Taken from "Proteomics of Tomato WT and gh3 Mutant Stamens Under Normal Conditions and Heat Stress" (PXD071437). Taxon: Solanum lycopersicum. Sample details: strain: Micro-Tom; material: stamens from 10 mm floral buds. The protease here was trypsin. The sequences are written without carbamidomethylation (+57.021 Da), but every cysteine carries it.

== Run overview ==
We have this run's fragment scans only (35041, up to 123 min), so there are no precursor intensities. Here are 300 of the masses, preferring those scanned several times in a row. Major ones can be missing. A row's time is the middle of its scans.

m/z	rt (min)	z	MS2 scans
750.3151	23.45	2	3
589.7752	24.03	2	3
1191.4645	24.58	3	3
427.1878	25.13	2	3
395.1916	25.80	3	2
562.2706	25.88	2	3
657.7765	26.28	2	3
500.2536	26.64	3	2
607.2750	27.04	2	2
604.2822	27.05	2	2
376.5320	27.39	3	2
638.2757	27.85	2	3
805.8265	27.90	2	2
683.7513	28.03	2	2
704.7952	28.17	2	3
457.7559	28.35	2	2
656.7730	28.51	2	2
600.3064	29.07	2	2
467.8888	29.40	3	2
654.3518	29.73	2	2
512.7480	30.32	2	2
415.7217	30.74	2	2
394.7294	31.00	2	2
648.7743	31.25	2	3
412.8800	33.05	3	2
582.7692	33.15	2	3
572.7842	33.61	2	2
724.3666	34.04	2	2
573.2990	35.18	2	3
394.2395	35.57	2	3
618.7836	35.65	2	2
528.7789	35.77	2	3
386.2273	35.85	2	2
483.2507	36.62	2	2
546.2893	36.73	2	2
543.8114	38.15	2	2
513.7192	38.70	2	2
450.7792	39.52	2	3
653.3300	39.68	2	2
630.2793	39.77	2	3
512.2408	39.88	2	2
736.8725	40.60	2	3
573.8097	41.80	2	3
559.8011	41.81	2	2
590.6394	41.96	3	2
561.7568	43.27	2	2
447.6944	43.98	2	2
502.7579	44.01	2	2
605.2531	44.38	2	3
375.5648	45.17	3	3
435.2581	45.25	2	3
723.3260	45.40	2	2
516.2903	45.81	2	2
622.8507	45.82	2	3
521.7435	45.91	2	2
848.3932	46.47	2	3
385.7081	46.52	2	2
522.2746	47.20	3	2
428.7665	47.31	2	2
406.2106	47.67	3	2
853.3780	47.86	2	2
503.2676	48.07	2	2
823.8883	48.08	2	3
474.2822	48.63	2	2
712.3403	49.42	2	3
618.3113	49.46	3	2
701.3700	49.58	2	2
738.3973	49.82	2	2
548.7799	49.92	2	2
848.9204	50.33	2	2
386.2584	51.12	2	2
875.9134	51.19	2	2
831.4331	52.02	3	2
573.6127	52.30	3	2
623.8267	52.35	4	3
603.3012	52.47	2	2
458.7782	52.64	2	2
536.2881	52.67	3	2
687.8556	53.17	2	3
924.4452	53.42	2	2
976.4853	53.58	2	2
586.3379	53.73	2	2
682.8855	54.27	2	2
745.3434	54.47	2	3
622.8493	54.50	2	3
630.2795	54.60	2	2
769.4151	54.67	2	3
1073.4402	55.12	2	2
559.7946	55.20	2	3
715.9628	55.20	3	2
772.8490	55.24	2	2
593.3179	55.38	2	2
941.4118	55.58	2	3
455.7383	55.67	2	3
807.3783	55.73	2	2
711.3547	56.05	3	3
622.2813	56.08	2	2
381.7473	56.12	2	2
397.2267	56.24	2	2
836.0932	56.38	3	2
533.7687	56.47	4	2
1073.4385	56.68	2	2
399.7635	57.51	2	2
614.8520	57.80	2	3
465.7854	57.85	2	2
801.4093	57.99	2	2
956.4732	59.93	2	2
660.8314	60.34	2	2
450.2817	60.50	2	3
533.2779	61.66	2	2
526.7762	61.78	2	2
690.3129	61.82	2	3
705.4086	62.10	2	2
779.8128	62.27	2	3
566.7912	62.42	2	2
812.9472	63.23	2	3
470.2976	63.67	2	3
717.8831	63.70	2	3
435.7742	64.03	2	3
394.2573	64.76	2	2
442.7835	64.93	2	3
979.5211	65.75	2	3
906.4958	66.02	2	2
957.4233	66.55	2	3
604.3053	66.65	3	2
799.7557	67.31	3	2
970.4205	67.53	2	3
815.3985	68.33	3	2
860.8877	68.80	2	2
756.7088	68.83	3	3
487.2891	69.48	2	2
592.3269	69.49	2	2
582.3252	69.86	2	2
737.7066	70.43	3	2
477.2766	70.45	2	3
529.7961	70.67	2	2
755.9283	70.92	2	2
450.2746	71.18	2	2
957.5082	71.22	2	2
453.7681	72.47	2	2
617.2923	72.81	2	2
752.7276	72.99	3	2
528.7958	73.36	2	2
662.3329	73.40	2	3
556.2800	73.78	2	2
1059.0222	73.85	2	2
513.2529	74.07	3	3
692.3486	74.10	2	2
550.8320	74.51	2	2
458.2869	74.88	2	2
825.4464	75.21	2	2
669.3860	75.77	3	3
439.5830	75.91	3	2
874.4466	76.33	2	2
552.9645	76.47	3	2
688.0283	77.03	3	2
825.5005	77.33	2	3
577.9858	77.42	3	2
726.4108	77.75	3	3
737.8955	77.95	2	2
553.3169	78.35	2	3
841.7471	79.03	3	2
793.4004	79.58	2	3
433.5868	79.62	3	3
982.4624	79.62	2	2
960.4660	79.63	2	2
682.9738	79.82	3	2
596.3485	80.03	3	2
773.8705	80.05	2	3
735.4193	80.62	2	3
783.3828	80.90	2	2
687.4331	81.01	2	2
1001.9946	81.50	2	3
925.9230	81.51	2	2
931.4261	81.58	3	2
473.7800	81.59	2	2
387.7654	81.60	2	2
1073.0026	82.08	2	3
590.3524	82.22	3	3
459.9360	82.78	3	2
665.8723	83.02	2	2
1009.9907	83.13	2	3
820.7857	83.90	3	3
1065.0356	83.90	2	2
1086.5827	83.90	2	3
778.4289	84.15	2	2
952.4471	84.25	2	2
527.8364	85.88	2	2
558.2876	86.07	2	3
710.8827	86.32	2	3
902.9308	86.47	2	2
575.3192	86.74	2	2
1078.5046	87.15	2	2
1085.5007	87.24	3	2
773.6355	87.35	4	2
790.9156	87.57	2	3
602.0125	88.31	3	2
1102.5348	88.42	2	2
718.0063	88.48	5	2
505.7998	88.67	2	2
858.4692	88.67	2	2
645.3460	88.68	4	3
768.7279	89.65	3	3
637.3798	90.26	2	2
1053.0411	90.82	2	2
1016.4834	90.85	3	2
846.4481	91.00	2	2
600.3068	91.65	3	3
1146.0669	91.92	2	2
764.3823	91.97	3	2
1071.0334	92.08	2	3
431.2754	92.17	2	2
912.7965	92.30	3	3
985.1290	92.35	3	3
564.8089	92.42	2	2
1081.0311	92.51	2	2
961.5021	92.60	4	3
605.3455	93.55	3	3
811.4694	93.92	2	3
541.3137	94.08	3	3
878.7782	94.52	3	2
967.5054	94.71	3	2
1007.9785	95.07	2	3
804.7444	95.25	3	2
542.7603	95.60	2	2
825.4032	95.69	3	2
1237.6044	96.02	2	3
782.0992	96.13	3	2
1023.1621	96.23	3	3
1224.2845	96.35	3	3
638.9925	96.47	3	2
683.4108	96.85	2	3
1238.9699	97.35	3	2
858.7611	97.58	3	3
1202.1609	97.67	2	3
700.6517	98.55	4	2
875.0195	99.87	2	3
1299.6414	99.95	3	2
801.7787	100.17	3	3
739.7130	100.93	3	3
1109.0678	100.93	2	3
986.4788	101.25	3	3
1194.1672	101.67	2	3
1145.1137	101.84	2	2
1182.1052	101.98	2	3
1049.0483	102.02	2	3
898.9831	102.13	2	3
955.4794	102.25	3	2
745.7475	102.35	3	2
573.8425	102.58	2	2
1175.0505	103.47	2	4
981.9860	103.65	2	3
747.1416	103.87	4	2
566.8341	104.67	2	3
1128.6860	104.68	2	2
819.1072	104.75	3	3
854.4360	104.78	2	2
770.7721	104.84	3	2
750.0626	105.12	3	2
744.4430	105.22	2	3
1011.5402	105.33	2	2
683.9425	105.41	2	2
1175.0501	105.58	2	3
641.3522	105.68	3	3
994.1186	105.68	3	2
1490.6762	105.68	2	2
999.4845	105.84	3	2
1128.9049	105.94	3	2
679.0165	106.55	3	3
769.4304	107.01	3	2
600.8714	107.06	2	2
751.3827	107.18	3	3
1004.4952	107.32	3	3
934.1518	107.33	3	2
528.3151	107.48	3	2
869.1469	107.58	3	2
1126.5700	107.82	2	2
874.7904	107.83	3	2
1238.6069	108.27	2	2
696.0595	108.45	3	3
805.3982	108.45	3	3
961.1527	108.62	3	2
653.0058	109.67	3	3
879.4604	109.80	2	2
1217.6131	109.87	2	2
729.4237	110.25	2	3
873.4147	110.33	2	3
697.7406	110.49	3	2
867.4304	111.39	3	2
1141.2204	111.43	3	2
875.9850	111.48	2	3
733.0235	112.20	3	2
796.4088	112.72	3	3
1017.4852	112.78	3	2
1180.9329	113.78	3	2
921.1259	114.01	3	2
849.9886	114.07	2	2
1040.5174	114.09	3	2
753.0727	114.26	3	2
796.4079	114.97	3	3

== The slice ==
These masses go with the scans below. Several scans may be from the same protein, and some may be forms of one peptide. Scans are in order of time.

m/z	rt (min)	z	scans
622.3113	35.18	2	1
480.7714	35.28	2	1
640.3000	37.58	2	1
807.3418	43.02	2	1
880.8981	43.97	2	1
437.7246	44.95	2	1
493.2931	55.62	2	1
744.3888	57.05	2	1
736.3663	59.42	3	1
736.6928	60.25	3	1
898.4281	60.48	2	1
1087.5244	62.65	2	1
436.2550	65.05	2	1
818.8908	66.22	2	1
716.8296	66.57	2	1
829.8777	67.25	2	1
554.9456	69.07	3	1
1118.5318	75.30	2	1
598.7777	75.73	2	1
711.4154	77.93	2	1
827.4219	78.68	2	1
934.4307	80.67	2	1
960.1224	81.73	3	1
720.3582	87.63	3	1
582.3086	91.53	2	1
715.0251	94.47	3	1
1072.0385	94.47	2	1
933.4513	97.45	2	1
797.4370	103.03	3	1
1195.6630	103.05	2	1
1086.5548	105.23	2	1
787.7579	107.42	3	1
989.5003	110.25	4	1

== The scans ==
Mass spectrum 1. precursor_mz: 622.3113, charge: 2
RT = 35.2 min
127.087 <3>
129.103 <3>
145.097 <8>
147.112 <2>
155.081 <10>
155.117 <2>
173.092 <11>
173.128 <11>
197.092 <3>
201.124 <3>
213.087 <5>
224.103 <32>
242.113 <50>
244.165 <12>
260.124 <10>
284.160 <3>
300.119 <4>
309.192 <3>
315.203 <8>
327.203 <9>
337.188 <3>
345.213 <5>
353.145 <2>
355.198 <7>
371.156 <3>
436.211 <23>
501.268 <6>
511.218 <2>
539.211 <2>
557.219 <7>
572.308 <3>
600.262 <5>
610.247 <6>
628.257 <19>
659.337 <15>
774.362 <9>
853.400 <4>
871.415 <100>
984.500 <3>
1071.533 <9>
Match: ATSLPDSAGEAPK
Confidence: very strong
Protein: Sugar phosphate transporter domain-containing protein (LOC101252675, A0A3Q7FQF5)
Ions assigned: 129.103 = y1-H2O; 145.097 = a2; 147.112 = y1; 155.081 = b2-H2O; 173.092 = b2; 173.128 = SL-CO internal; 201.124 = SL internal; 213.087 = PD internal; 242.113 = b3-H2O; 244.165 = y2; 260.124 = b3; 300.119 = PDS internal; 315.203 = y3; 355.198 = b4-H2O; 371.156 = PDSA internal; 436.211 = y9++; 501.268 = y5; 557.219 = PDSAGE internal; 572.308 = y6; 659.337 = y7; 774.362 = y8; 853.400 = y9-H2O; 871.415 = y9; 984.500 = y10; 1071.533 = y11

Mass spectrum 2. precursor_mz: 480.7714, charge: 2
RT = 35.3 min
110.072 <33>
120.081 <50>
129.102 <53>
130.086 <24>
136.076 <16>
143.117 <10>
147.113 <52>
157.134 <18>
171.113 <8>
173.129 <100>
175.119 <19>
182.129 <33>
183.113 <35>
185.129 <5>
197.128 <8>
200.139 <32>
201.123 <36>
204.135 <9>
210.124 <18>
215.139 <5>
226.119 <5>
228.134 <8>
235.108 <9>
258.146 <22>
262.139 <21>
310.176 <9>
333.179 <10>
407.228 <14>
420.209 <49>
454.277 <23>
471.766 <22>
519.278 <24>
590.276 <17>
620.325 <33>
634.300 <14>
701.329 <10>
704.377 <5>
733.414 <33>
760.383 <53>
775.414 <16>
Match: QVLTVSADK
Confidence: very strong
Protein: Uncharacterized protein (A0A3Q7FW21)
Ions assigned: 129.102 = y1-H2O; 130.086 = y1-NH3; 147.113 = y1; 200.139 = a2; 210.124 = b2-H2O; 228.134 = b2; 258.146 = VSA internal; 262.139 = y2; 333.179 = y3; 420.209 = y4; 471.766 = precursor-H2O++; 519.278 = y5; 620.325 = y6; 733.414 = y7

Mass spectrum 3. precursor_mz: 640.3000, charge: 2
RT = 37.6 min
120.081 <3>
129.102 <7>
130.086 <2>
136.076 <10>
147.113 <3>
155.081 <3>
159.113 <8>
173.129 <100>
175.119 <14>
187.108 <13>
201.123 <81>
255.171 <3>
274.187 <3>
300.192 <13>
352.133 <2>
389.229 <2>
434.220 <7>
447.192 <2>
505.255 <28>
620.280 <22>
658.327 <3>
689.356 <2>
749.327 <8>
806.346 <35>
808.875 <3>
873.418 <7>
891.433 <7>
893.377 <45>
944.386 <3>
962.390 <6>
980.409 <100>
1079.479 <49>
Match: SIVSSGEDACVR
Confidence: very strong
Protein: Uncharacterized protein (A0A3Q7FW21)
Ions assigned: 159.113 = VS-CO internal; 173.129 = a2; 175.119 = y1; 187.108 = VS internal; 201.123 = b2; 274.187 = y2; 300.192 = b3; 434.220 = y3; 447.192 = y8++; 505.255 = y4; 620.280 = y5; 749.327 = y6; 806.346 = y7; 893.377 = y8; 980.409 = y9; 1079.479 = y10

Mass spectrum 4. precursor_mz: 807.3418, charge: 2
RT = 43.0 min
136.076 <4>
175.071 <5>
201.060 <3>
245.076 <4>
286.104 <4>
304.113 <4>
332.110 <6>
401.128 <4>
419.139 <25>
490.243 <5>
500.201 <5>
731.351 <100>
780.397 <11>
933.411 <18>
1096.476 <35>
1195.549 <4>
Match: SSEDVYSDPGSPMSR
Confidence: very strong
Protein: Probable glutamyl endopeptidase, chloroplastic (LOC101267841, A0A3Q7EHH5)
Ions assigned: 136.076 = Imm-Y; 175.071 = b2; 245.076 = ED internal; 286.104 = b3-H2O; 304.113 = b3; 332.110 = SED internal; 401.128 = b4-H2O; 419.139 = b4; 490.243 = y4; 500.201 = b5-H2O; 731.351 = y7; 933.411 = y9; 1096.476 = y10; 1195.549 = y11

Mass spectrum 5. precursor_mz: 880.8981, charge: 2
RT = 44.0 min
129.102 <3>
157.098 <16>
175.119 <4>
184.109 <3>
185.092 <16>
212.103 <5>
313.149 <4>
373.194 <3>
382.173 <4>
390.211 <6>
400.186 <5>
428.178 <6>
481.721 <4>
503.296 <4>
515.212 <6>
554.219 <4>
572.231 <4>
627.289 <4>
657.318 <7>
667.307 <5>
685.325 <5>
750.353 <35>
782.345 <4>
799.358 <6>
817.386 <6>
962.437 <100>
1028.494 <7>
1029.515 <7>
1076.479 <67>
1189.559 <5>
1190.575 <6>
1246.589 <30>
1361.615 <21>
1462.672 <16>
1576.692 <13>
Match: SPNTDGINPDSCINTR
Confidence: very strong
Protein: Pectate lyase superfamily protein domain-containing protein (A0A3Q7HTZ6)
Ions assigned: 157.098 = a2; 175.119 = y1; 184.109 = PN-CO internal; 185.092 = b2; 212.103 = PN internal; 313.149 = PNT internal; 382.173 = b4-H2O; 390.211 = y3; 400.186 = b4; 428.178 = PNTD internal; 481.721 = y8++; 503.296 = y4; 515.212 = b5; 554.219 = b6-H2O; 572.231 = b6; 657.318 = a7; 667.307 = b7-H2O; 685.325 = b7; 750.353 = y6; 782.345 = b8-NH3; 799.358 = b8; 962.437 = y8; 1076.479 = y9; 1189.559 = y10; 1246.589 = y11; 1361.615 = y12; 1462.672 = y13; 1576.692 = y14

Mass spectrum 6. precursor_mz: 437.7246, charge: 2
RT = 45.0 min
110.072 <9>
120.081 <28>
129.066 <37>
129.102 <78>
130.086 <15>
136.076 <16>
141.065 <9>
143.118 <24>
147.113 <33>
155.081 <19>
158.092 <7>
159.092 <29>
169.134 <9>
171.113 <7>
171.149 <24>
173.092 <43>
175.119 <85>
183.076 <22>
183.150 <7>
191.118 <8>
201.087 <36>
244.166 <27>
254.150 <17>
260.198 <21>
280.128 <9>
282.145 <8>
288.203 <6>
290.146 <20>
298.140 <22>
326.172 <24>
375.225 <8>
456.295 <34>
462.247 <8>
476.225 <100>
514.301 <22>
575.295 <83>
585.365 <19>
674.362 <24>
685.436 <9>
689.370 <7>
Match: EAVVWDR
Confidence: very strong
Protein: Uncharacterized protein (A0A3Q7FW21)
Ions assigned: 143.118 = AV-CO internal; 158.092 = y1-NH3; 159.092 = Imm-W; 171.113 = AV internal; 173.092 = a2; 175.119 = y1; 183.076 = b2-H2O; 201.087 = b2; 282.145 = b3-H2O; 290.146 = y2; 476.225 = y3; 575.295 = y4; 674.362 = y5

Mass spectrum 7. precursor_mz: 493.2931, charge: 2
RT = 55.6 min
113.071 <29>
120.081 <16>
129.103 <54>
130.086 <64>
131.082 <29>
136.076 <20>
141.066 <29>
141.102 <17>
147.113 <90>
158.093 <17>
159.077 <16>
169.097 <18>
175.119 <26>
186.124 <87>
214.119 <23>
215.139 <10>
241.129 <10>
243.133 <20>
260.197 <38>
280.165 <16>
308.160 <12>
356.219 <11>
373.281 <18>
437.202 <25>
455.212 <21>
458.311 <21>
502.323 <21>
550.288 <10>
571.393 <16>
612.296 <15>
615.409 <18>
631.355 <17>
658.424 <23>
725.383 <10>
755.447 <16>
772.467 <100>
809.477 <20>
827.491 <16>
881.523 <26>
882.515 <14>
Match: NVNSLAVLR
Confidence: very strong
Protein: Uncharacterized protein (A0A3Q7FW21)
Ions assigned: 158.093 = y1-NH3; 175.119 = y1; 186.124 = a2; 214.119 = b2; 458.311 = y4; 571.393 = y5; 658.424 = y6; 755.447 = y7-NH3; 772.467 = y7

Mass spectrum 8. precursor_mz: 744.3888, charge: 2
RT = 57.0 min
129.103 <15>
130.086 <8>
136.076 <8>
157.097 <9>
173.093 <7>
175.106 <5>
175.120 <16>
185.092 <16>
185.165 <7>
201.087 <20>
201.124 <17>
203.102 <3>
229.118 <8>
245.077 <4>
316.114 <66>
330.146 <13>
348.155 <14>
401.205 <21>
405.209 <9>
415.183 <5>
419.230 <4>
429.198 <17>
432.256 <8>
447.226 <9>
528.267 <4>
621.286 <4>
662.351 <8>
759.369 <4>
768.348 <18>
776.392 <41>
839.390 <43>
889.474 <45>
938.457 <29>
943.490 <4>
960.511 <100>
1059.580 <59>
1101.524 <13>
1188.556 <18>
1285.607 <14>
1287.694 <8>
Match: AEDIVAINTESAVR
Confidence: very strong
Protein: Pectate lyase superfamily protein domain-containing protein (A0A3Q7HTZ6)
Ions assigned: 173.093 = a2; 175.120 = y1; 201.087 = b2; 201.124 = DI-CO internal; 229.118 = DI internal; 245.077 = ED internal; 316.114 = b3; 401.205 = a4; 429.198 = b4; 432.256 = y4; 528.267 = b5; 662.351 = y6; 759.369 = y7-NH3; 776.392 = y7; 889.474 = y8; 943.490 = y9-NH3; 960.511 = y9; 1059.580 = y10; 1287.694 = y12

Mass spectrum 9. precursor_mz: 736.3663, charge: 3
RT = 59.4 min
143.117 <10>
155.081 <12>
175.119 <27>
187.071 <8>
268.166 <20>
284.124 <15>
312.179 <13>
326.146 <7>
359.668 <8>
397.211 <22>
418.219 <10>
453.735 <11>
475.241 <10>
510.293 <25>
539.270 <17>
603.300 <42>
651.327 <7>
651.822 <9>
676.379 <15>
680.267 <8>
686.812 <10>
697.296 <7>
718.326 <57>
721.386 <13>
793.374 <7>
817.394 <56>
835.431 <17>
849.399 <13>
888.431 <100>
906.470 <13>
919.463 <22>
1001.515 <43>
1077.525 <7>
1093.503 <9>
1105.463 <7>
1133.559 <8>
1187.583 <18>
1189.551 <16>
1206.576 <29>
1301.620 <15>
Match: IPGLEPNNANGEIAVDQYHR
Confidence: strong
Protein: Uncharacterized protein (A0A3Q7FW21)
Ions assigned: 155.081 = PG internal; 175.119 = y1; 187.071 = GE internal; 268.166 = b3; 312.179 = y2; 326.146 = PNN internal; 359.668 = y5++; 397.211 = PGLE internal; 475.241 = y3; 510.293 = b5; 603.300 = y4; 718.326 = y5; 721.386 = b7; 817.394 = y6; 835.431 = b8; 849.399 = y15++; 888.431 = y7; 906.470 = b9; 1001.515 = y8; 1077.525 = b11; 1187.583 = y10; 1189.551 = b12-NH3; 1206.576 = b12; 1301.620 = y11

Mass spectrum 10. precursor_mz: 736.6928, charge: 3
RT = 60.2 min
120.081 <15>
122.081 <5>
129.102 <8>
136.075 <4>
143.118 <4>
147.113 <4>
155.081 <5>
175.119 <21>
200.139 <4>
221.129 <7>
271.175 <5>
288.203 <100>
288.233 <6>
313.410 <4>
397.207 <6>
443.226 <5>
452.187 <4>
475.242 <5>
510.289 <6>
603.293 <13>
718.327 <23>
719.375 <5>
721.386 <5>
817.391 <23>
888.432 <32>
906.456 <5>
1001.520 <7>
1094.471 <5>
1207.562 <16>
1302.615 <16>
Compared with scan 9, the neutral mass is about 0.98 Da heavier. Shared peaks include scan 9's b9, y1, y3, y4, y5, y6, y7 and y8. Shifted by that mass: scan 9's b12 to 1207.562, y11 to 1302.615.
Match: IPGLEPNNAN(+0.98)GEIAVDQYHR
Confidence: strong
Protein: Uncharacterized protein (A0A3Q7FW21)
Ions assigned: 136.075 = Imm-Y; 155.081 = PG internal; 175.119 = y1; 397.207 = PGLE internal; 475.242 = y3; 510.289 = b5; 603.293 = y4; 718.327 = y5; 721.386 = b7; 817.391 = y6; 888.432 = y7; 906.456 = b9; 1001.520 = y8; 1207.562 = b12; 1302.615 = y11

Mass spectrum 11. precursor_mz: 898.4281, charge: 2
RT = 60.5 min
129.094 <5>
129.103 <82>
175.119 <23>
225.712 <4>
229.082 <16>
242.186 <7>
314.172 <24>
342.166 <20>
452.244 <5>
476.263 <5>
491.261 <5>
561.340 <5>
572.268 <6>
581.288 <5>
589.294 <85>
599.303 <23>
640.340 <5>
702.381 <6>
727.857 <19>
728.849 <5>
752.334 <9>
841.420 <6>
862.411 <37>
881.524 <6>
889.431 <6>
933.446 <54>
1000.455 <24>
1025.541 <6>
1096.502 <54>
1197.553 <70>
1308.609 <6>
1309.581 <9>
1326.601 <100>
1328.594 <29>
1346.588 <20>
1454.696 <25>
Match: (+42.01)-ADLKETYACIPSTER
Confidence: very strong
Protein: Uncharacterized protein (A0A3Q7FW21)
Ions assigned: 175.119 = y1; 229.082 = b2; 242.186 = LK internal; 314.172 = a3; 342.166 = b3; 572.268 = y5-NH3; 581.288 = b5-H2O; 589.294 = y5; 599.303 = b5; 702.381 = y6; 727.857 = y12++; 862.411 = y7; 889.431 = precursor-H2O++; 933.446 = y8; 1096.502 = y9; 1197.553 = y10; 1309.581 = y11-NH3; 1326.601 = y11; 1454.696 = y12

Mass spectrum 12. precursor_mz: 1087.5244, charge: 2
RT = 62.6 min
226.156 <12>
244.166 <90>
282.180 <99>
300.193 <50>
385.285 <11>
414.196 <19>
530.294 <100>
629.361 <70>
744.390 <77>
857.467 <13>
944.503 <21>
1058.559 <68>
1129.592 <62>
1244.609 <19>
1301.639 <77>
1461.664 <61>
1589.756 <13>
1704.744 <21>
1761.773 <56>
Match: VSLLGDQCGDANSIDVGTQPK
Confidence: very strong
Protein: Uncharacterized protein (A0A3Q7FW21)
Ions assigned: 226.156 = y2-H2O; 244.166 = y2; 282.180 = b3-H2O; 300.193 = b3; 414.196 = LGDQ internal; 530.294 = y5; 629.361 = y6; 744.390 = y7; 857.467 = y8; 944.503 = y9; 1058.559 = y10; 1129.592 = y11; 1244.609 = y12; 1301.639 = y13; 1461.664 = y14; 1704.744 = y16; 1761.773 = y17

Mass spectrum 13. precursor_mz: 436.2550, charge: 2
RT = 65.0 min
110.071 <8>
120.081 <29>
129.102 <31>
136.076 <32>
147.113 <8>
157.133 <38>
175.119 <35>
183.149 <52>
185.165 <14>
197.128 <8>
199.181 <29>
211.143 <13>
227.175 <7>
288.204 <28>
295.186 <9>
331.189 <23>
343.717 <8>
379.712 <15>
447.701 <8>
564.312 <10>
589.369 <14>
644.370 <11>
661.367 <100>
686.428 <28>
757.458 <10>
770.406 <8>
Match: LPPFEIR
Confidence: strong
Protein: Probable glutamyl endopeptidase, chloroplastic (LOC101267841, A0A3Q7EHH5)
Ions assigned: 120.081 = Imm-F; 175.119 = y1; 183.149 = a2; 211.143 = b2; 288.204 = y2; 331.189 = y5++; 379.712 = y6++; 564.312 = y4; 661.367 = y5

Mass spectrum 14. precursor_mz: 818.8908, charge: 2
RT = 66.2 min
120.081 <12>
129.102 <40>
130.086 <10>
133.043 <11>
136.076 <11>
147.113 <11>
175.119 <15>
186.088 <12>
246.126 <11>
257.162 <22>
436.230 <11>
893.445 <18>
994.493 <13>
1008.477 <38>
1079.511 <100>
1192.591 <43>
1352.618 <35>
Match: AGGVCIADEVQTGFGR
Confidence: very strong
Protein: alanine--glyoxylate transaminase (LOC101247011, A0A3Q7G5T0)
Ions assigned: 120.081 = Imm-F; 133.043 = Imm-C(cam); 175.119 = y1; 186.088 = b3; 436.230 = y4; 893.445 = y8; 1008.477 = y9; 1079.511 = y10; 1192.591 = y11; 1352.618 = y12

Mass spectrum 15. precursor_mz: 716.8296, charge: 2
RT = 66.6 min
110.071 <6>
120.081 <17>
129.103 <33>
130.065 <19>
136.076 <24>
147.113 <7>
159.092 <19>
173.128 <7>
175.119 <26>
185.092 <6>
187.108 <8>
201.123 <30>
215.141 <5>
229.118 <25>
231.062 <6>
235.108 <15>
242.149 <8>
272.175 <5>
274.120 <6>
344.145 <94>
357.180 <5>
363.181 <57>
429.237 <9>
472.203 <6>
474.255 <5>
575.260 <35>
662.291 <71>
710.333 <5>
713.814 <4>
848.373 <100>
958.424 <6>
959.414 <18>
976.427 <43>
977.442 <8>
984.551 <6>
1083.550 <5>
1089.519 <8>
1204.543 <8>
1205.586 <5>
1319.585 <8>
Match: IDDLQWSPDGMR
Confidence: very strong
Protein: Uncharacterized protein (A0A3Q7FW21)
Ions assigned: 159.092 = Imm-W; 175.119 = y1; 185.092 = SP internal; 201.123 = a2; 229.118 = b2; 231.062 = DD internal; 242.149 = LQ internal; 274.120 = WS internal; 344.145 = b3; 363.181 = y3; 472.203 = DDLQ internal; 575.260 = y5; 662.291 = y6; 848.373 = y7; 958.424 = y8-H2O; 959.414 = y8-NH3; 976.427 = y8; 1089.519 = y9; 1204.543 = y10; 1319.585 = y11

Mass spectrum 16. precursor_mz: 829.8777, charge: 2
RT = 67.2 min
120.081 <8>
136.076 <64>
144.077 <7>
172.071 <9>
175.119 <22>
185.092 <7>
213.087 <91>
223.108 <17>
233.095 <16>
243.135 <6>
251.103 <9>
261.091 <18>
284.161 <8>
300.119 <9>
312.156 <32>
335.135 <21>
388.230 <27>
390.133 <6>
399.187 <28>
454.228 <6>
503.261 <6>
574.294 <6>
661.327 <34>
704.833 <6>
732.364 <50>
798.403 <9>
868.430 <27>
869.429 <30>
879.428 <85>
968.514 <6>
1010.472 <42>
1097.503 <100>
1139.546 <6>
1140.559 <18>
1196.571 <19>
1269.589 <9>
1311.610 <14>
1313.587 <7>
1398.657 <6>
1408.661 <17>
Match: YSPDVSMFASADVNR
Confidence: very strong
Protein: Uncharacterized protein (A0A3Q7FW21)
Ions assigned: 120.081 = Imm-F; 136.076 = Imm-Y; 175.119 = y1; 185.092 = SP internal; 213.087 = PD internal; 223.108 = a2; 251.103 = b2; 300.119 = SPD internal; 312.156 = PDV internal; 388.230 = y3; 399.187 = SPDV internal; 503.261 = y4; 574.294 = y5; 661.327 = y6; 704.833 = y13++; 732.364 = y7; 879.428 = y8; 1010.472 = y9; 1097.503 = y10; 1196.571 = y11; 1311.610 = y12; 1408.661 = y13

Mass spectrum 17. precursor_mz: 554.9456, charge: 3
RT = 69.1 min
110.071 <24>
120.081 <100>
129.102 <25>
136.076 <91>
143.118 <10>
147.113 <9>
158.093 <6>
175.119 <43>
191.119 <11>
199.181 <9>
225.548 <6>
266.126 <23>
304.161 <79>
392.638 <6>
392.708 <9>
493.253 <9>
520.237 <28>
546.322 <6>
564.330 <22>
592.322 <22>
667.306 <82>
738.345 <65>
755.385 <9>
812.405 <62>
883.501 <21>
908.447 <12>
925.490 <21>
Match: GAHLGGVYGLAFTDER
Confidence: very strong
Protein: Uncharacterized protein (A0A3Q7FW21)
Ions assigned: 110.071 = Imm-H; 120.081 = Imm-F; 136.076 = Imm-Y; 158.093 = y1-NH3; 175.119 = y1; 266.126 = b3; 304.161 = y2; 493.253 = b6; 520.237 = y4; 592.322 = b7; 667.306 = y5; 738.345 = y6; 755.385 = b8; 812.405 = b9; 908.447 = y8; 925.490 = b10

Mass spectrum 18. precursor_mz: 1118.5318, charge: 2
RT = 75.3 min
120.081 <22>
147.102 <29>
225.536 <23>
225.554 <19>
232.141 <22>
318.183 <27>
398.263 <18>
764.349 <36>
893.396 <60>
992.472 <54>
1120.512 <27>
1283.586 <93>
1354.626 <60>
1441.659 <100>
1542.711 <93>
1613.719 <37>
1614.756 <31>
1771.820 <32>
Match: GFIFGTATSAYQVEGSASTEGR
Confidence: very strong
Protein: Uncharacterized protein (A0A3Q7FW21)
Ions assigned: 120.081 = Imm-F; 232.141 = y2; 318.183 = b3; 764.349 = y8; 893.396 = y9; 992.472 = y10; 1120.512 = y11; 1283.586 = y12; 1354.626 = y13; 1441.659 = y14; 1542.711 = y15; 1613.719 = y16; 1771.820 = y18

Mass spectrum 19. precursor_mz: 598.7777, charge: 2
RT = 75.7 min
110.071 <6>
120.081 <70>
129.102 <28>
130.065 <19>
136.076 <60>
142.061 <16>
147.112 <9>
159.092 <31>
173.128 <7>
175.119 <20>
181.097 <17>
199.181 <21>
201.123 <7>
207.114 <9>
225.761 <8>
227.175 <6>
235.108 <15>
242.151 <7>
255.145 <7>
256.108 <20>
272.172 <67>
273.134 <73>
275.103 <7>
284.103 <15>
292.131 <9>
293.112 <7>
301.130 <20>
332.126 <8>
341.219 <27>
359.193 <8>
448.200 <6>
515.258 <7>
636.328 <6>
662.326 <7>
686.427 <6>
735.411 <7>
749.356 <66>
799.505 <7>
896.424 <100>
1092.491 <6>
Match: NWFSFNEPR
Confidence: very strong
Protein: Uncharacterized protein (A0A3Q7FW21)
Ions assigned: 120.081 = Imm-F; 159.092 = Imm-W; 175.119 = y1; 207.114 = FS-CO internal; 235.108 = FS internal; 255.145 = y2-NH3; 272.172 = y2; 273.134 = a2; 284.103 = b2-NH3; 301.130 = b2; 448.200 = b3; 515.258 = y4; 662.326 = y5; 749.356 = y6; 896.424 = y7

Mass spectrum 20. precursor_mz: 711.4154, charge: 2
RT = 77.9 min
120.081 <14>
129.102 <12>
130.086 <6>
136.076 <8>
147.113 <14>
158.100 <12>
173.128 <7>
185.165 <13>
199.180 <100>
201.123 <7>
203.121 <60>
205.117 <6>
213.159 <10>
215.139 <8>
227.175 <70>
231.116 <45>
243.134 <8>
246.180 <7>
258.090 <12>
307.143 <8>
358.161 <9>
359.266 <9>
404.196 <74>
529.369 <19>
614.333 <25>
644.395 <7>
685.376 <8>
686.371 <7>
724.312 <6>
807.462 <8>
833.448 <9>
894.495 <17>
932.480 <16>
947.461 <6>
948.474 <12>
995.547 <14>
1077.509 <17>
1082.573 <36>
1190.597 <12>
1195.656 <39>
Match: IILSTSYDGLIVK
Confidence: very strong
Protein: Uncharacterized protein (A0A3Q7FW21)
Ions assigned: 129.102 = y1-H2O; 130.086 = y1-NH3; 136.076 = Imm-Y; 147.113 = y1; 173.128 = LS-CO internal; 185.165 = IV-CO internal; 199.180 = a2; 201.123 = LS internal; 213.159 = IV internal; 227.175 = b2; 246.180 = y2; 359.266 = y3; 529.369 = y5; 644.395 = y6; 807.462 = y7; 894.495 = y8; 932.480 = b9-H2O; 995.547 = y9; 1082.573 = y10; 1195.656 = y11

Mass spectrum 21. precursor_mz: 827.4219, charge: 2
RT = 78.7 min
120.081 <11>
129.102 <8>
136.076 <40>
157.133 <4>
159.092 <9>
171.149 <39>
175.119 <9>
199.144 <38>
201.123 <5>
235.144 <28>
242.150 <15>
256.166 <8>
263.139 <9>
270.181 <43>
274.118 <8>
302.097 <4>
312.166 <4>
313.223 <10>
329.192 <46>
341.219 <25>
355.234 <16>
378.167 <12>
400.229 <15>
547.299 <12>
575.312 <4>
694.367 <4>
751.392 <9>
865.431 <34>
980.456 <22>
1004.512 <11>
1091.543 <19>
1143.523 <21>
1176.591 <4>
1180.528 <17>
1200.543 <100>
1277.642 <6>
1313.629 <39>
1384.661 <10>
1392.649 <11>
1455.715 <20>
Match: VVAALGYDNGFFAPGR
Confidence: very strong
Protein: Uncharacterized protein (A0A3Q7FW21)
Ions assigned: 120.081 = Imm-F; 136.076 = Imm-Y; 171.149 = a2; 175.119 = y1; 199.144 = b2; 242.150 = VAA internal; 256.166 = AAL internal; 270.181 = b3; 312.166 = y3-NH3; 313.223 = a4; 329.192 = y3; 341.219 = b4; 355.234 = VAAL internal; 400.229 = y4; 547.299 = y5; 694.367 = y6; 751.392 = y7; 865.431 = y8; 980.456 = y9; 1143.523 = y10; 1200.543 = y11; 1313.629 = y12; 1384.661 = y13; 1455.715 = y14
Likely also present: YVDWSANMLEVEAK [z=2] - 263.139 = b2; 378.167 = b3; 1004.512 = y9; 1091.543 = y10; 1392.649 = y12

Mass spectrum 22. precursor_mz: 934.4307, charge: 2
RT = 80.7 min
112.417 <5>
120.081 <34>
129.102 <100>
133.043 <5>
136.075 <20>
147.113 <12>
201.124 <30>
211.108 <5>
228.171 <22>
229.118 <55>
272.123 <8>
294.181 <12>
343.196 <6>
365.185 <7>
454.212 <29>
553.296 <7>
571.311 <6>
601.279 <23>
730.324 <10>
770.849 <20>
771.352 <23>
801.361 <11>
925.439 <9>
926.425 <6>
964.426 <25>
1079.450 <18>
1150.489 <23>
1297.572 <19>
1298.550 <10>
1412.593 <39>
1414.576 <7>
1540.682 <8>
Match: EVVKDFADYAEFCFK
Confidence: very strong
Protein: Uncharacterized protein (A0A3Q7FW21)
Ions assigned: 120.081 = Imm-F; 129.102 = y1-H2O; 133.043 = Imm-C(cam); 136.075 = Imm-Y; 147.113 = y1; 201.124 = a2; 211.108 = b2-H2O; 228.171 = VK internal; 229.118 = b2; 294.181 = y2; 343.196 = VKD internal; 454.212 = y3; 553.296 = b5-H2O; 571.311 = b5; 601.279 = y4; 730.324 = y5; 770.849 = y12++; 771.352 = y12++ isotope; 801.361 = y6; 925.439 = precursor-H2O++; 964.426 = y7; 1079.450 = y8; 1150.489 = y9; 1297.572 = y10; 1412.593 = y11; 1540.682 = y12

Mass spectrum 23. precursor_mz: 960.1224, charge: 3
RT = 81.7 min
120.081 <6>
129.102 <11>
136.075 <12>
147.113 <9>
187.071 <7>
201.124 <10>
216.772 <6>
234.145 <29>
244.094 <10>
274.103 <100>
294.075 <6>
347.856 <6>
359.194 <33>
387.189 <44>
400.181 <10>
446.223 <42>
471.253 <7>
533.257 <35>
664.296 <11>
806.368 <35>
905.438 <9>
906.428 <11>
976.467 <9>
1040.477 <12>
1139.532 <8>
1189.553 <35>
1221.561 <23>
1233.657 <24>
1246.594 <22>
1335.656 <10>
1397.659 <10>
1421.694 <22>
Match: TGDIIGELSSEGGHQGSIYAVSWSPDSK via the M+1 peak
Confidence: strong
Protein: Uncharacterized protein (A0A3Q7FW21)
Ions assigned: 129.102 = y1-H2O; 136.075 = Imm-Y; 147.113 = y1; 187.071 = GE internal; 201.124 = LS internal; 234.145 = y2; 244.094 = EGG internal; 274.103 = b3; 359.194 = a4; 387.189 = b4; 446.223 = y4; 533.257 = y5; 806.368 = y7; 905.438 = y8; 976.467 = y9; 1139.532 = y10; 1189.553 = y23++

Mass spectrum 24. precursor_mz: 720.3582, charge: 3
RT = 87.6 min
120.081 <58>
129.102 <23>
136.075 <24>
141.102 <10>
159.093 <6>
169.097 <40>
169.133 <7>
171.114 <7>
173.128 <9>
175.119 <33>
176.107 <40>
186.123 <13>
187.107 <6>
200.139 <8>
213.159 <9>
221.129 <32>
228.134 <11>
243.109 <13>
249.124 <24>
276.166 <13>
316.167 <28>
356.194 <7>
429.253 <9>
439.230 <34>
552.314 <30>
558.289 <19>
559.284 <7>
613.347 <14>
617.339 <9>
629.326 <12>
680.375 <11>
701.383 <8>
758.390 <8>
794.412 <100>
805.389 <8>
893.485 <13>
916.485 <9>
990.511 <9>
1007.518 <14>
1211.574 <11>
Match: FTPAFLEAAGM(+15.99)NVNQLYTR
Confidence: very strong
Protein: Sugar phosphate transporter domain-containing protein (LOC101252675, A0A3Q7FQF5)
Ions assigned: 120.081 = Imm-F; 136.075 = Imm-Y; 141.102 = PA-CO internal; 169.097 = PA internal; 175.119 = y1; 221.129 = a2; 243.109 = NQ internal; 249.124 = b2; 276.166 = y2; 316.167 = PAF internal; 356.194 = NQL internal; 429.253 = PAFL internal; 439.230 = y3; 552.314 = y4; 558.289 = PAFLE internal; 629.326 = PAFLEA internal; 680.375 = y5; 794.412 = y6; 893.485 = y7; 990.511 = y8-NH3; 1007.518 = y8; 1211.574 = y10

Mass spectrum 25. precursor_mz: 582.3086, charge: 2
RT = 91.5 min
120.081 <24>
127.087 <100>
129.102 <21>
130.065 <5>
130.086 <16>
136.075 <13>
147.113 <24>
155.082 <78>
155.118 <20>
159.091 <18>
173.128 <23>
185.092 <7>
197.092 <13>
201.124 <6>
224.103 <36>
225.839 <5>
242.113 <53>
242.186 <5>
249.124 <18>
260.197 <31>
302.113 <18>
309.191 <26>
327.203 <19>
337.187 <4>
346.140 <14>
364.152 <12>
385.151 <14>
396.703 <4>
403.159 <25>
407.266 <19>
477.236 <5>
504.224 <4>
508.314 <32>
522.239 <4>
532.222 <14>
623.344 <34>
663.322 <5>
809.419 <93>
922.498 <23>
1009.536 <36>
Match: GPSIWDTFLK
Confidence: very strong
Protein: Uncharacterized protein (A0A3Q7FW21)
Ions assigned: 120.081 = Imm-F; 127.087 = a2; 129.102 = y1-H2O; 130.086 = y1-NH3; 147.113 = y1; 155.082 = b2; 159.091 = Imm-W; 173.128 = SI-CO internal; 185.092 = PS internal; 201.124 = SI internal; 224.103 = b3-H2O; 242.113 = b3; 242.186 = y2-H2O; 249.124 = TF internal; 260.197 = y2; 302.113 = WD internal; 337.187 = b4-H2O; 346.140 = DTF-H2O internal; 364.152 = DTF internal; 385.151 = WDT-H2O internal; 396.703 = y6-NH3++; 403.159 = WDT internal; 407.266 = y3; 477.236 = DTFL internal; 508.314 = y4; 623.344 = y5; 809.419 = y6; 922.498 = y7; 1009.536 = y8

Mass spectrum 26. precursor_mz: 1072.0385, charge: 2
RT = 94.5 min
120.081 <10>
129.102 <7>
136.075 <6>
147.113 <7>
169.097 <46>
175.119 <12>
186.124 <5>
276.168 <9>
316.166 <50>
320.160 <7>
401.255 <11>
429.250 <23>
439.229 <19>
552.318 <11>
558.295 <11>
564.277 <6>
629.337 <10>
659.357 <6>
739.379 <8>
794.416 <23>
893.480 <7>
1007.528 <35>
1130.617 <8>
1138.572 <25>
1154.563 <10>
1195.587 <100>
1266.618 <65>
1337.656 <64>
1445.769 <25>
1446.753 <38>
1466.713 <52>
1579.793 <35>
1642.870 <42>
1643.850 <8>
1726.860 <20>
Relative to scan 24, the neutral mass is about 15.99 Da lighter. Recurring here: that scan's y1, y2, y3, y4, y6, y7 and y8. Shifted by that mass: scan 24's y10 to 1195.587.
Match: FTPAFLEAAGMNVNQLYTR
Confidence: very strong
Protein: Sugar phosphate transporter domain-containing protein (LOC101252675, A0A3Q7FQF5)
Ions assigned: 120.081 = Imm-F; 136.075 = Imm-Y; 169.097 = PA internal; 175.119 = y1; 276.168 = y2; 316.166 = PAF internal; 429.250 = PAFL internal; 439.229 = y3; 552.318 = y4; 558.295 = PAFLE internal; 564.277 = b5; 659.357 = b6-H2O; 794.416 = y6; 893.480 = y7; 1007.528 = y8; 1138.572 = y9; 1195.587 = y10; 1266.618 = y11; 1337.656 = y12; 1466.713 = y13; 1579.793 = y14; 1726.860 = y15

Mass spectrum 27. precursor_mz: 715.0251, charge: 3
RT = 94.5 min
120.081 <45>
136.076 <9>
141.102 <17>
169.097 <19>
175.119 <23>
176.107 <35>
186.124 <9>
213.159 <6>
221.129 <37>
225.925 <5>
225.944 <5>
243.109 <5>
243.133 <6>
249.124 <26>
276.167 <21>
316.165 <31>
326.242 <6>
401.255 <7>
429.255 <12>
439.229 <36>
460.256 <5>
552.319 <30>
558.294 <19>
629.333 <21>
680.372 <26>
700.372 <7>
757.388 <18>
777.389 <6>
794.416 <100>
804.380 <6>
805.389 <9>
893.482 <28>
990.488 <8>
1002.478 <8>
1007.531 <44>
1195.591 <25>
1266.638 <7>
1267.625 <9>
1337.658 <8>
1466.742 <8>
Same neutral mass as scan 26, in a different charge state and at about the same time. Shared peaks include that scan's y3, y4, y6, y7, y8, y10, y11 and y12.
Match: FTPAFLEAAGMNVNQLYTR
Confidence: very strong
Protein: Sugar phosphate transporter domain-containing protein (LOC101252675, A0A3Q7FQF5)
Ions assigned: 120.081 = Imm-F; 136.076 = Imm-Y; 141.102 = PA-CO internal; 169.097 = PA internal; 175.119 = y1; 221.129 = a2; 243.109 = NQ internal; 243.133 = LE internal; 249.124 = b2; 276.167 = y2; 316.165 = PAF internal; 439.229 = y3; 552.319 = y4; 558.294 = PAFLE internal; 629.333 = PAFLEA internal; 680.372 = y5; 777.389 = y6-NH3; 794.416 = y6; 893.482 = y7; 1007.531 = y8; 1195.591 = y10; 1266.638 = y11; 1337.658 = y12

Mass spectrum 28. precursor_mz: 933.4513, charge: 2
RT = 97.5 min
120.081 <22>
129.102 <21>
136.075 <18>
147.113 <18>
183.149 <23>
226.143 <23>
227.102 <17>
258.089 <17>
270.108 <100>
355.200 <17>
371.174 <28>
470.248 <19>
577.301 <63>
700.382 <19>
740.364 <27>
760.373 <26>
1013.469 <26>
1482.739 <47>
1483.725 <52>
Match: DGPLPCLVWSYPGEFK via the M+1 peak
Confidence: strong
Protein: Probable glutamyl endopeptidase, chloroplastic (LOC101267841, A0A3Q7EHH5)
Ions assigned: 120.081 = Imm-F; 129.102 = y1-H2O; 136.075 = Imm-Y; 147.113 = y1; 258.089 = PC internal; 270.108 = b3; 371.174 = LPC internal; 577.301 = y5; 740.364 = y6; 1013.469 = y8

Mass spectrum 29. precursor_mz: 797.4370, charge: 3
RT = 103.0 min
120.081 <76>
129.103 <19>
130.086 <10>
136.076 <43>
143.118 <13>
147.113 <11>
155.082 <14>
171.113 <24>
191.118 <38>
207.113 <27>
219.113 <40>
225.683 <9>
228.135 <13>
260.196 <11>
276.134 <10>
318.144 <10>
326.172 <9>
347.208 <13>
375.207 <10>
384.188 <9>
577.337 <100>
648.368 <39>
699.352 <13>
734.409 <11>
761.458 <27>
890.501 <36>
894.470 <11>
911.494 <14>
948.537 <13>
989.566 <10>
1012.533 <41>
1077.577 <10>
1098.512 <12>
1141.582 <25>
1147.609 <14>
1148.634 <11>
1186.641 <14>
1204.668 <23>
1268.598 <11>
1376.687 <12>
Match: VAGFIAETIQGVGGTVELAPGYLK
Confidence: strong
Protein: alanine--glyoxylate transaminase (LOC101247011, A0A3Q7G5T0)
Ions assigned: 120.081 = Imm-F; 129.103 = y1-H2O; 130.086 = y1-NH3; 136.076 = Imm-Y; 143.118 = a2; 147.113 = y1; 155.082 = PG internal; 171.113 = b2; 228.135 = b3; 260.196 = y2; 276.134 = AGF internal; 318.144 = PGY internal; 347.208 = a4; 375.207 = b4; 577.337 = y5; 648.368 = y6; 761.458 = y7; 890.501 = y8; 989.566 = y9; 1012.533 = b10-H2O; 1186.641 = b12; 1204.668 = y12

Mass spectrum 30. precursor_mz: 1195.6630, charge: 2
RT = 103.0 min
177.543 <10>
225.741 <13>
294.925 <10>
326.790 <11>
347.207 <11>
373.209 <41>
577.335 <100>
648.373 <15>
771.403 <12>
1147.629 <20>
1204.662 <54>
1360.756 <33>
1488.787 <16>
Same neutral mass as scan 29, in a different charge state and at about the same time. Recurring here: scan 29's y5, y6 and y12.
Match: VAGFIAETIQGVGGTVELAPGYLK
Confidence: strong
Protein: alanine--glyoxylate transaminase (LOC101247011, A0A3Q7G5T0)
Ions assigned: 577.335 = y5; 648.373 = y6; 771.403 = b8-H2O; 1147.629 = y11; 1204.662 = y12; 1360.756 = y14; 1488.787 = y15

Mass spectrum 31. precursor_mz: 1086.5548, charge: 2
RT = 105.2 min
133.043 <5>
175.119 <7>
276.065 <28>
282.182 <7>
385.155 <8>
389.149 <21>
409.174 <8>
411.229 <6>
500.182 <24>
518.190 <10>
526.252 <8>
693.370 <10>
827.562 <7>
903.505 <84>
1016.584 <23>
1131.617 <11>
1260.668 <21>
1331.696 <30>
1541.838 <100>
Match: ELCDLPLAEDIPIAFNSVR
Confidence: very strong
Protein: Probable glutamyl endopeptidase, chloroplastic (LOC101267841, A0A3Q7EHH5)
Ions assigned: 133.043 = Imm-C(cam); 175.119 = y1; 276.065 = CD internal; 282.182 = PLA internal; 385.155 = b3-H2O; 389.149 = LCD internal; 500.182 = b4-H2O; 518.190 = b4; 526.252 = PLAED internal; 693.370 = y6; 903.505 = y8; 1016.584 = y9; 1131.617 = y10; 1260.668 = y11; 1331.696 = y12; 1541.838 = y14

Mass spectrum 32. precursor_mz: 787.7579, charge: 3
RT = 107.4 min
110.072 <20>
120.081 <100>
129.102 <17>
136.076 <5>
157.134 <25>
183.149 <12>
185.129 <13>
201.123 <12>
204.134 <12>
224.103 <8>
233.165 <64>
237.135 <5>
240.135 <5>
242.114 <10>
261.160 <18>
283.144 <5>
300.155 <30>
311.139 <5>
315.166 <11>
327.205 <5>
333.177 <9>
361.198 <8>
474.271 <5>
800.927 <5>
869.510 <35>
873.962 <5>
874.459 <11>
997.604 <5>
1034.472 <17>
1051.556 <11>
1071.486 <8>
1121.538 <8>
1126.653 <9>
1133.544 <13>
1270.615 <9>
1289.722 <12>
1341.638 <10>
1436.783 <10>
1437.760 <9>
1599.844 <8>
Match: FLGPSLFYFYEKPLNIVEGK
Confidence: very strong
Protein: alanine--glyoxylate transaminase (LOC101247011, A0A3Q7G5T0)
Ions assigned: 120.081 = Imm-F; 129.102 = y1-H2O; 136.076 = Imm-Y; 201.123 = SL internal; 204.134 = y2; 224.103 = GPS-H2O internal; 233.165 = a2; 242.114 = GPS internal; 261.160 = b2; 283.144 = FY-CO internal; 311.139 = FY internal; 315.166 = y3-H2O; 327.205 = NIV internal; 333.177 = y3; 869.510 = y8; 873.962 = y14++; 997.604 = y9; 1126.653 = y10; 1289.722 = y11; 1436.783 = y12; 1599.844 = y13
Likely also present: ALDIPIFHVNGDDVEAVAHVCELAAEWR [z=4] - 185.129 = b2; 300.155 = b3; 361.198 = y2; 1034.472 = y8; 1133.544 = y9; 1341.638 = y11

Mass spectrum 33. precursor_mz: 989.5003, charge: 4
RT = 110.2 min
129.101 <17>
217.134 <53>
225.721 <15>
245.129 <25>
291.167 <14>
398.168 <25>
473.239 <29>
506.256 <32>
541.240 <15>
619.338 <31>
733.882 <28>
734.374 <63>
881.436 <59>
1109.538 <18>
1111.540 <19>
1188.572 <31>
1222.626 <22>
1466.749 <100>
Match: VKKEDDGDTYILLNGSGATPEGNIPFLDLFDINTGSK via the M+1 peak
Confidence: weak
Close rivals: VKKEDDGDTYILLN(+0.98)GSGATPEGNIPFLDLFDINTGSK - very weak
Deamidation and a 13C precursor both add about 1 Da.
Protein: Probable glutamyl endopeptidase, chloroplastic (LOC101267841, A0A3Q7EHH5), if the peptide is right
Ions assigned (top candidate): 129.101 = y1-H2O; 217.134 = PF-CO internal; 245.129 = PF internal; 291.167 = y3; 398.168 = PEGN internal; 473.239 = PFLD internal; 506.256 = y5; 619.338 = y6; 733.882 = y13++; 734.374 = y7; 881.436 = y8; 1109.538 = y10; 1222.626 = y11; 1466.749 = y13

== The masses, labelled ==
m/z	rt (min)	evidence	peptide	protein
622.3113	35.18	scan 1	ATSLPDSAGEAPK	Sugar phosphate transporter domain-containing protein (A0A3Q7FQF5)
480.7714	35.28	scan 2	QVLTVSADK	Uncharacterized protein (A0A3Q7FW21)
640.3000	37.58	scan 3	SIVSSGEDACVR	Uncharacterized protein (A0A3Q7FW21)
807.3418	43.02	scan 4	SSEDVYSDPGSPMSR	Probable glutamyl endopeptidase, chloroplastic (A0A3Q7EHH5)
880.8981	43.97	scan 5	SPNTDGINPDSCINTR	Pectate lyase superfamily protein domain-containing protein (A0A3Q7HTZ6)
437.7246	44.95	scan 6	EAVVWDR	Uncharacterized protein (A0A3Q7FW21)
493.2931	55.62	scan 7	NVNSLAVLR	Uncharacterized protein (A0A3Q7FW21)
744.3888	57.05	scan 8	AEDIVAINTESAVR	Pectate lyase superfamily protein domain-containing protein (A0A3Q7HTZ6)
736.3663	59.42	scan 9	IPGLEPNNANGEIAVDQYHR	Uncharacterized protein (A0A3Q7FW21)
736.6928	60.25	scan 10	IPGLEPNNAN(+0.98)GEIAVDQYHR	Uncharacterized protein (A0A3Q7FW21)
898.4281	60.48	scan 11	(+42.01)-ADLKETYACIPSTER	Uncharacterized protein (A0A3Q7FW21)
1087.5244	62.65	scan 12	VSLLGDQCGDANSIDVGTQPK	Uncharacterized protein (A0A3Q7FW21)
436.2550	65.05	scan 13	LPPFEIR	Probable glutamyl endopeptidase, chloroplastic (A0A3Q7EHH5)
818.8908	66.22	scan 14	AGGVCIADEVQTGFGR	alanine--glyoxylate transaminase (A0A3Q7G5T0)
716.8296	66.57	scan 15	IDDLQWSPDGMR	Uncharacterized protein (A0A3Q7FW21)
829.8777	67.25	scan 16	YSPDVSMFASADVNR	Uncharacterized protein (A0A3Q7FW21)
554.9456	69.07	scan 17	GAHLGGVYGLAFTDER	Uncharacterized protein (A0A3Q7FW21)
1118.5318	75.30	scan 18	GFIFGTATSAYQVEGSASTEGR	Uncharacterized protein (A0A3Q7FW21)
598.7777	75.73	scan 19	NWFSFNEPR	Uncharacterized protein (A0A3Q7FW21)
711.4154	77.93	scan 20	IILSTSYDGLIVK	Uncharacterized protein (A0A3Q7FW21)
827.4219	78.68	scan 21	VVAALGYDNGFFAPGR	Uncharacterized protein (A0A3Q7FW21)
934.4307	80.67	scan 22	EVVKDFADYAEFCFK	Uncharacterized protein (A0A3Q7FW21)
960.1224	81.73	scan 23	TGDIIGELSSEGGHQGSIYAVSWSPDSK via the M+1 peak	Uncharacterized protein (A0A3Q7FW21)
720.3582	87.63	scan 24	FTPAFLEAAGM(+15.99)NVNQLYTR	Sugar phosphate transporter domain-containing protein (A0A3Q7FQF5)
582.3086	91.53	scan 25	GPSIWDTFLK	Uncharacterized protein (A0A3Q7FW21)
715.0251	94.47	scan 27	FTPAFLEAAGMNVNQLYTR	Sugar phosphate transporter domain-containing protein (A0A3Q7FQF5)
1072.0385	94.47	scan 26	FTPAFLEAAGMNVNQLYTR	Sugar phosphate transporter domain-containing protein (A0A3Q7FQF5)
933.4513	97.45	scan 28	DGPLPCLVWSYPGEFK via the M+1 peak	Probable glutamyl endopeptidase, chloroplastic (A0A3Q7EHH5)
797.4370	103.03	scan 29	VAGFIAETIQGVGGTVELAPGYLK	alanine--glyoxylate transaminase (A0A3Q7G5T0)
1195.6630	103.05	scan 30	VAGFIAETIQGVGGTVELAPGYLK	alanine--glyoxylate transaminase (A0A3Q7G5T0)
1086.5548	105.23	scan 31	ELCDLPLAEDIPIAFNSVR	Probable glutamyl endopeptidase, chloroplastic (A0A3Q7EHH5)
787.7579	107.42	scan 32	FLGPSLFYFYEKPLNIVEGK	alanine--glyoxylate transaminase (A0A3Q7G5T0)
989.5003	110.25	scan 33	VKKEDDGDTYILLNGSGATPEGNIPFLDLFDINTGSK via the M+1 peak (only a guess)	Probable glutamyl endopeptidase, chloroplastic (A0A3Q7EHH5), if the peptide is right

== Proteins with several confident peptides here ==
- Scans 1, 24, 26 and 27: 2 peptides of Sugar phosphate transporter domain-containing protein (LOC101252675, A0A3Q7FQF5). These scans cover residues 88-100 and 311-329 of its 410 residues.
- Scans 2, 3, 6, 7, 9, 10, 11, 12, 15, 16, 17, 18, 19, 20, 21, 22, 23 and 25: 17 peptides of Uncharacterized protein (A0A3Q7FW21). These scans cover residues 2-16, 103-114, 219-255, 326-334, 339-351, 392-412, 499-520, 575-602, 667-718, 797-811 and 819-843 of its 1131 residues.
- Scans 4, 13, 28 and 31: 4 peptides of Probable glutamyl endopeptidase, chloroplastic (LOC101267841, A0A3Q7EHH5). These scans cover residues 123-129, 406-424, 528-542 and 693-708 of its 978 residues. Scan 33 may belong here too.
- Scans 5 and 8: 2 peptides of Pectate lyase superfamily protein domain-containing protein (A0A3Q7HTZ6). These scans cover residues 322-337 and 400-413 of its 567 residues.
- Scans 14, 29, 30 and 32: 3 peptides of alanine--glyoxylate transaminase (LOC101247011, A0A3Q7G5T0). These scans cover residues 63-82, 248-271 and 280-295 of its 473 residues.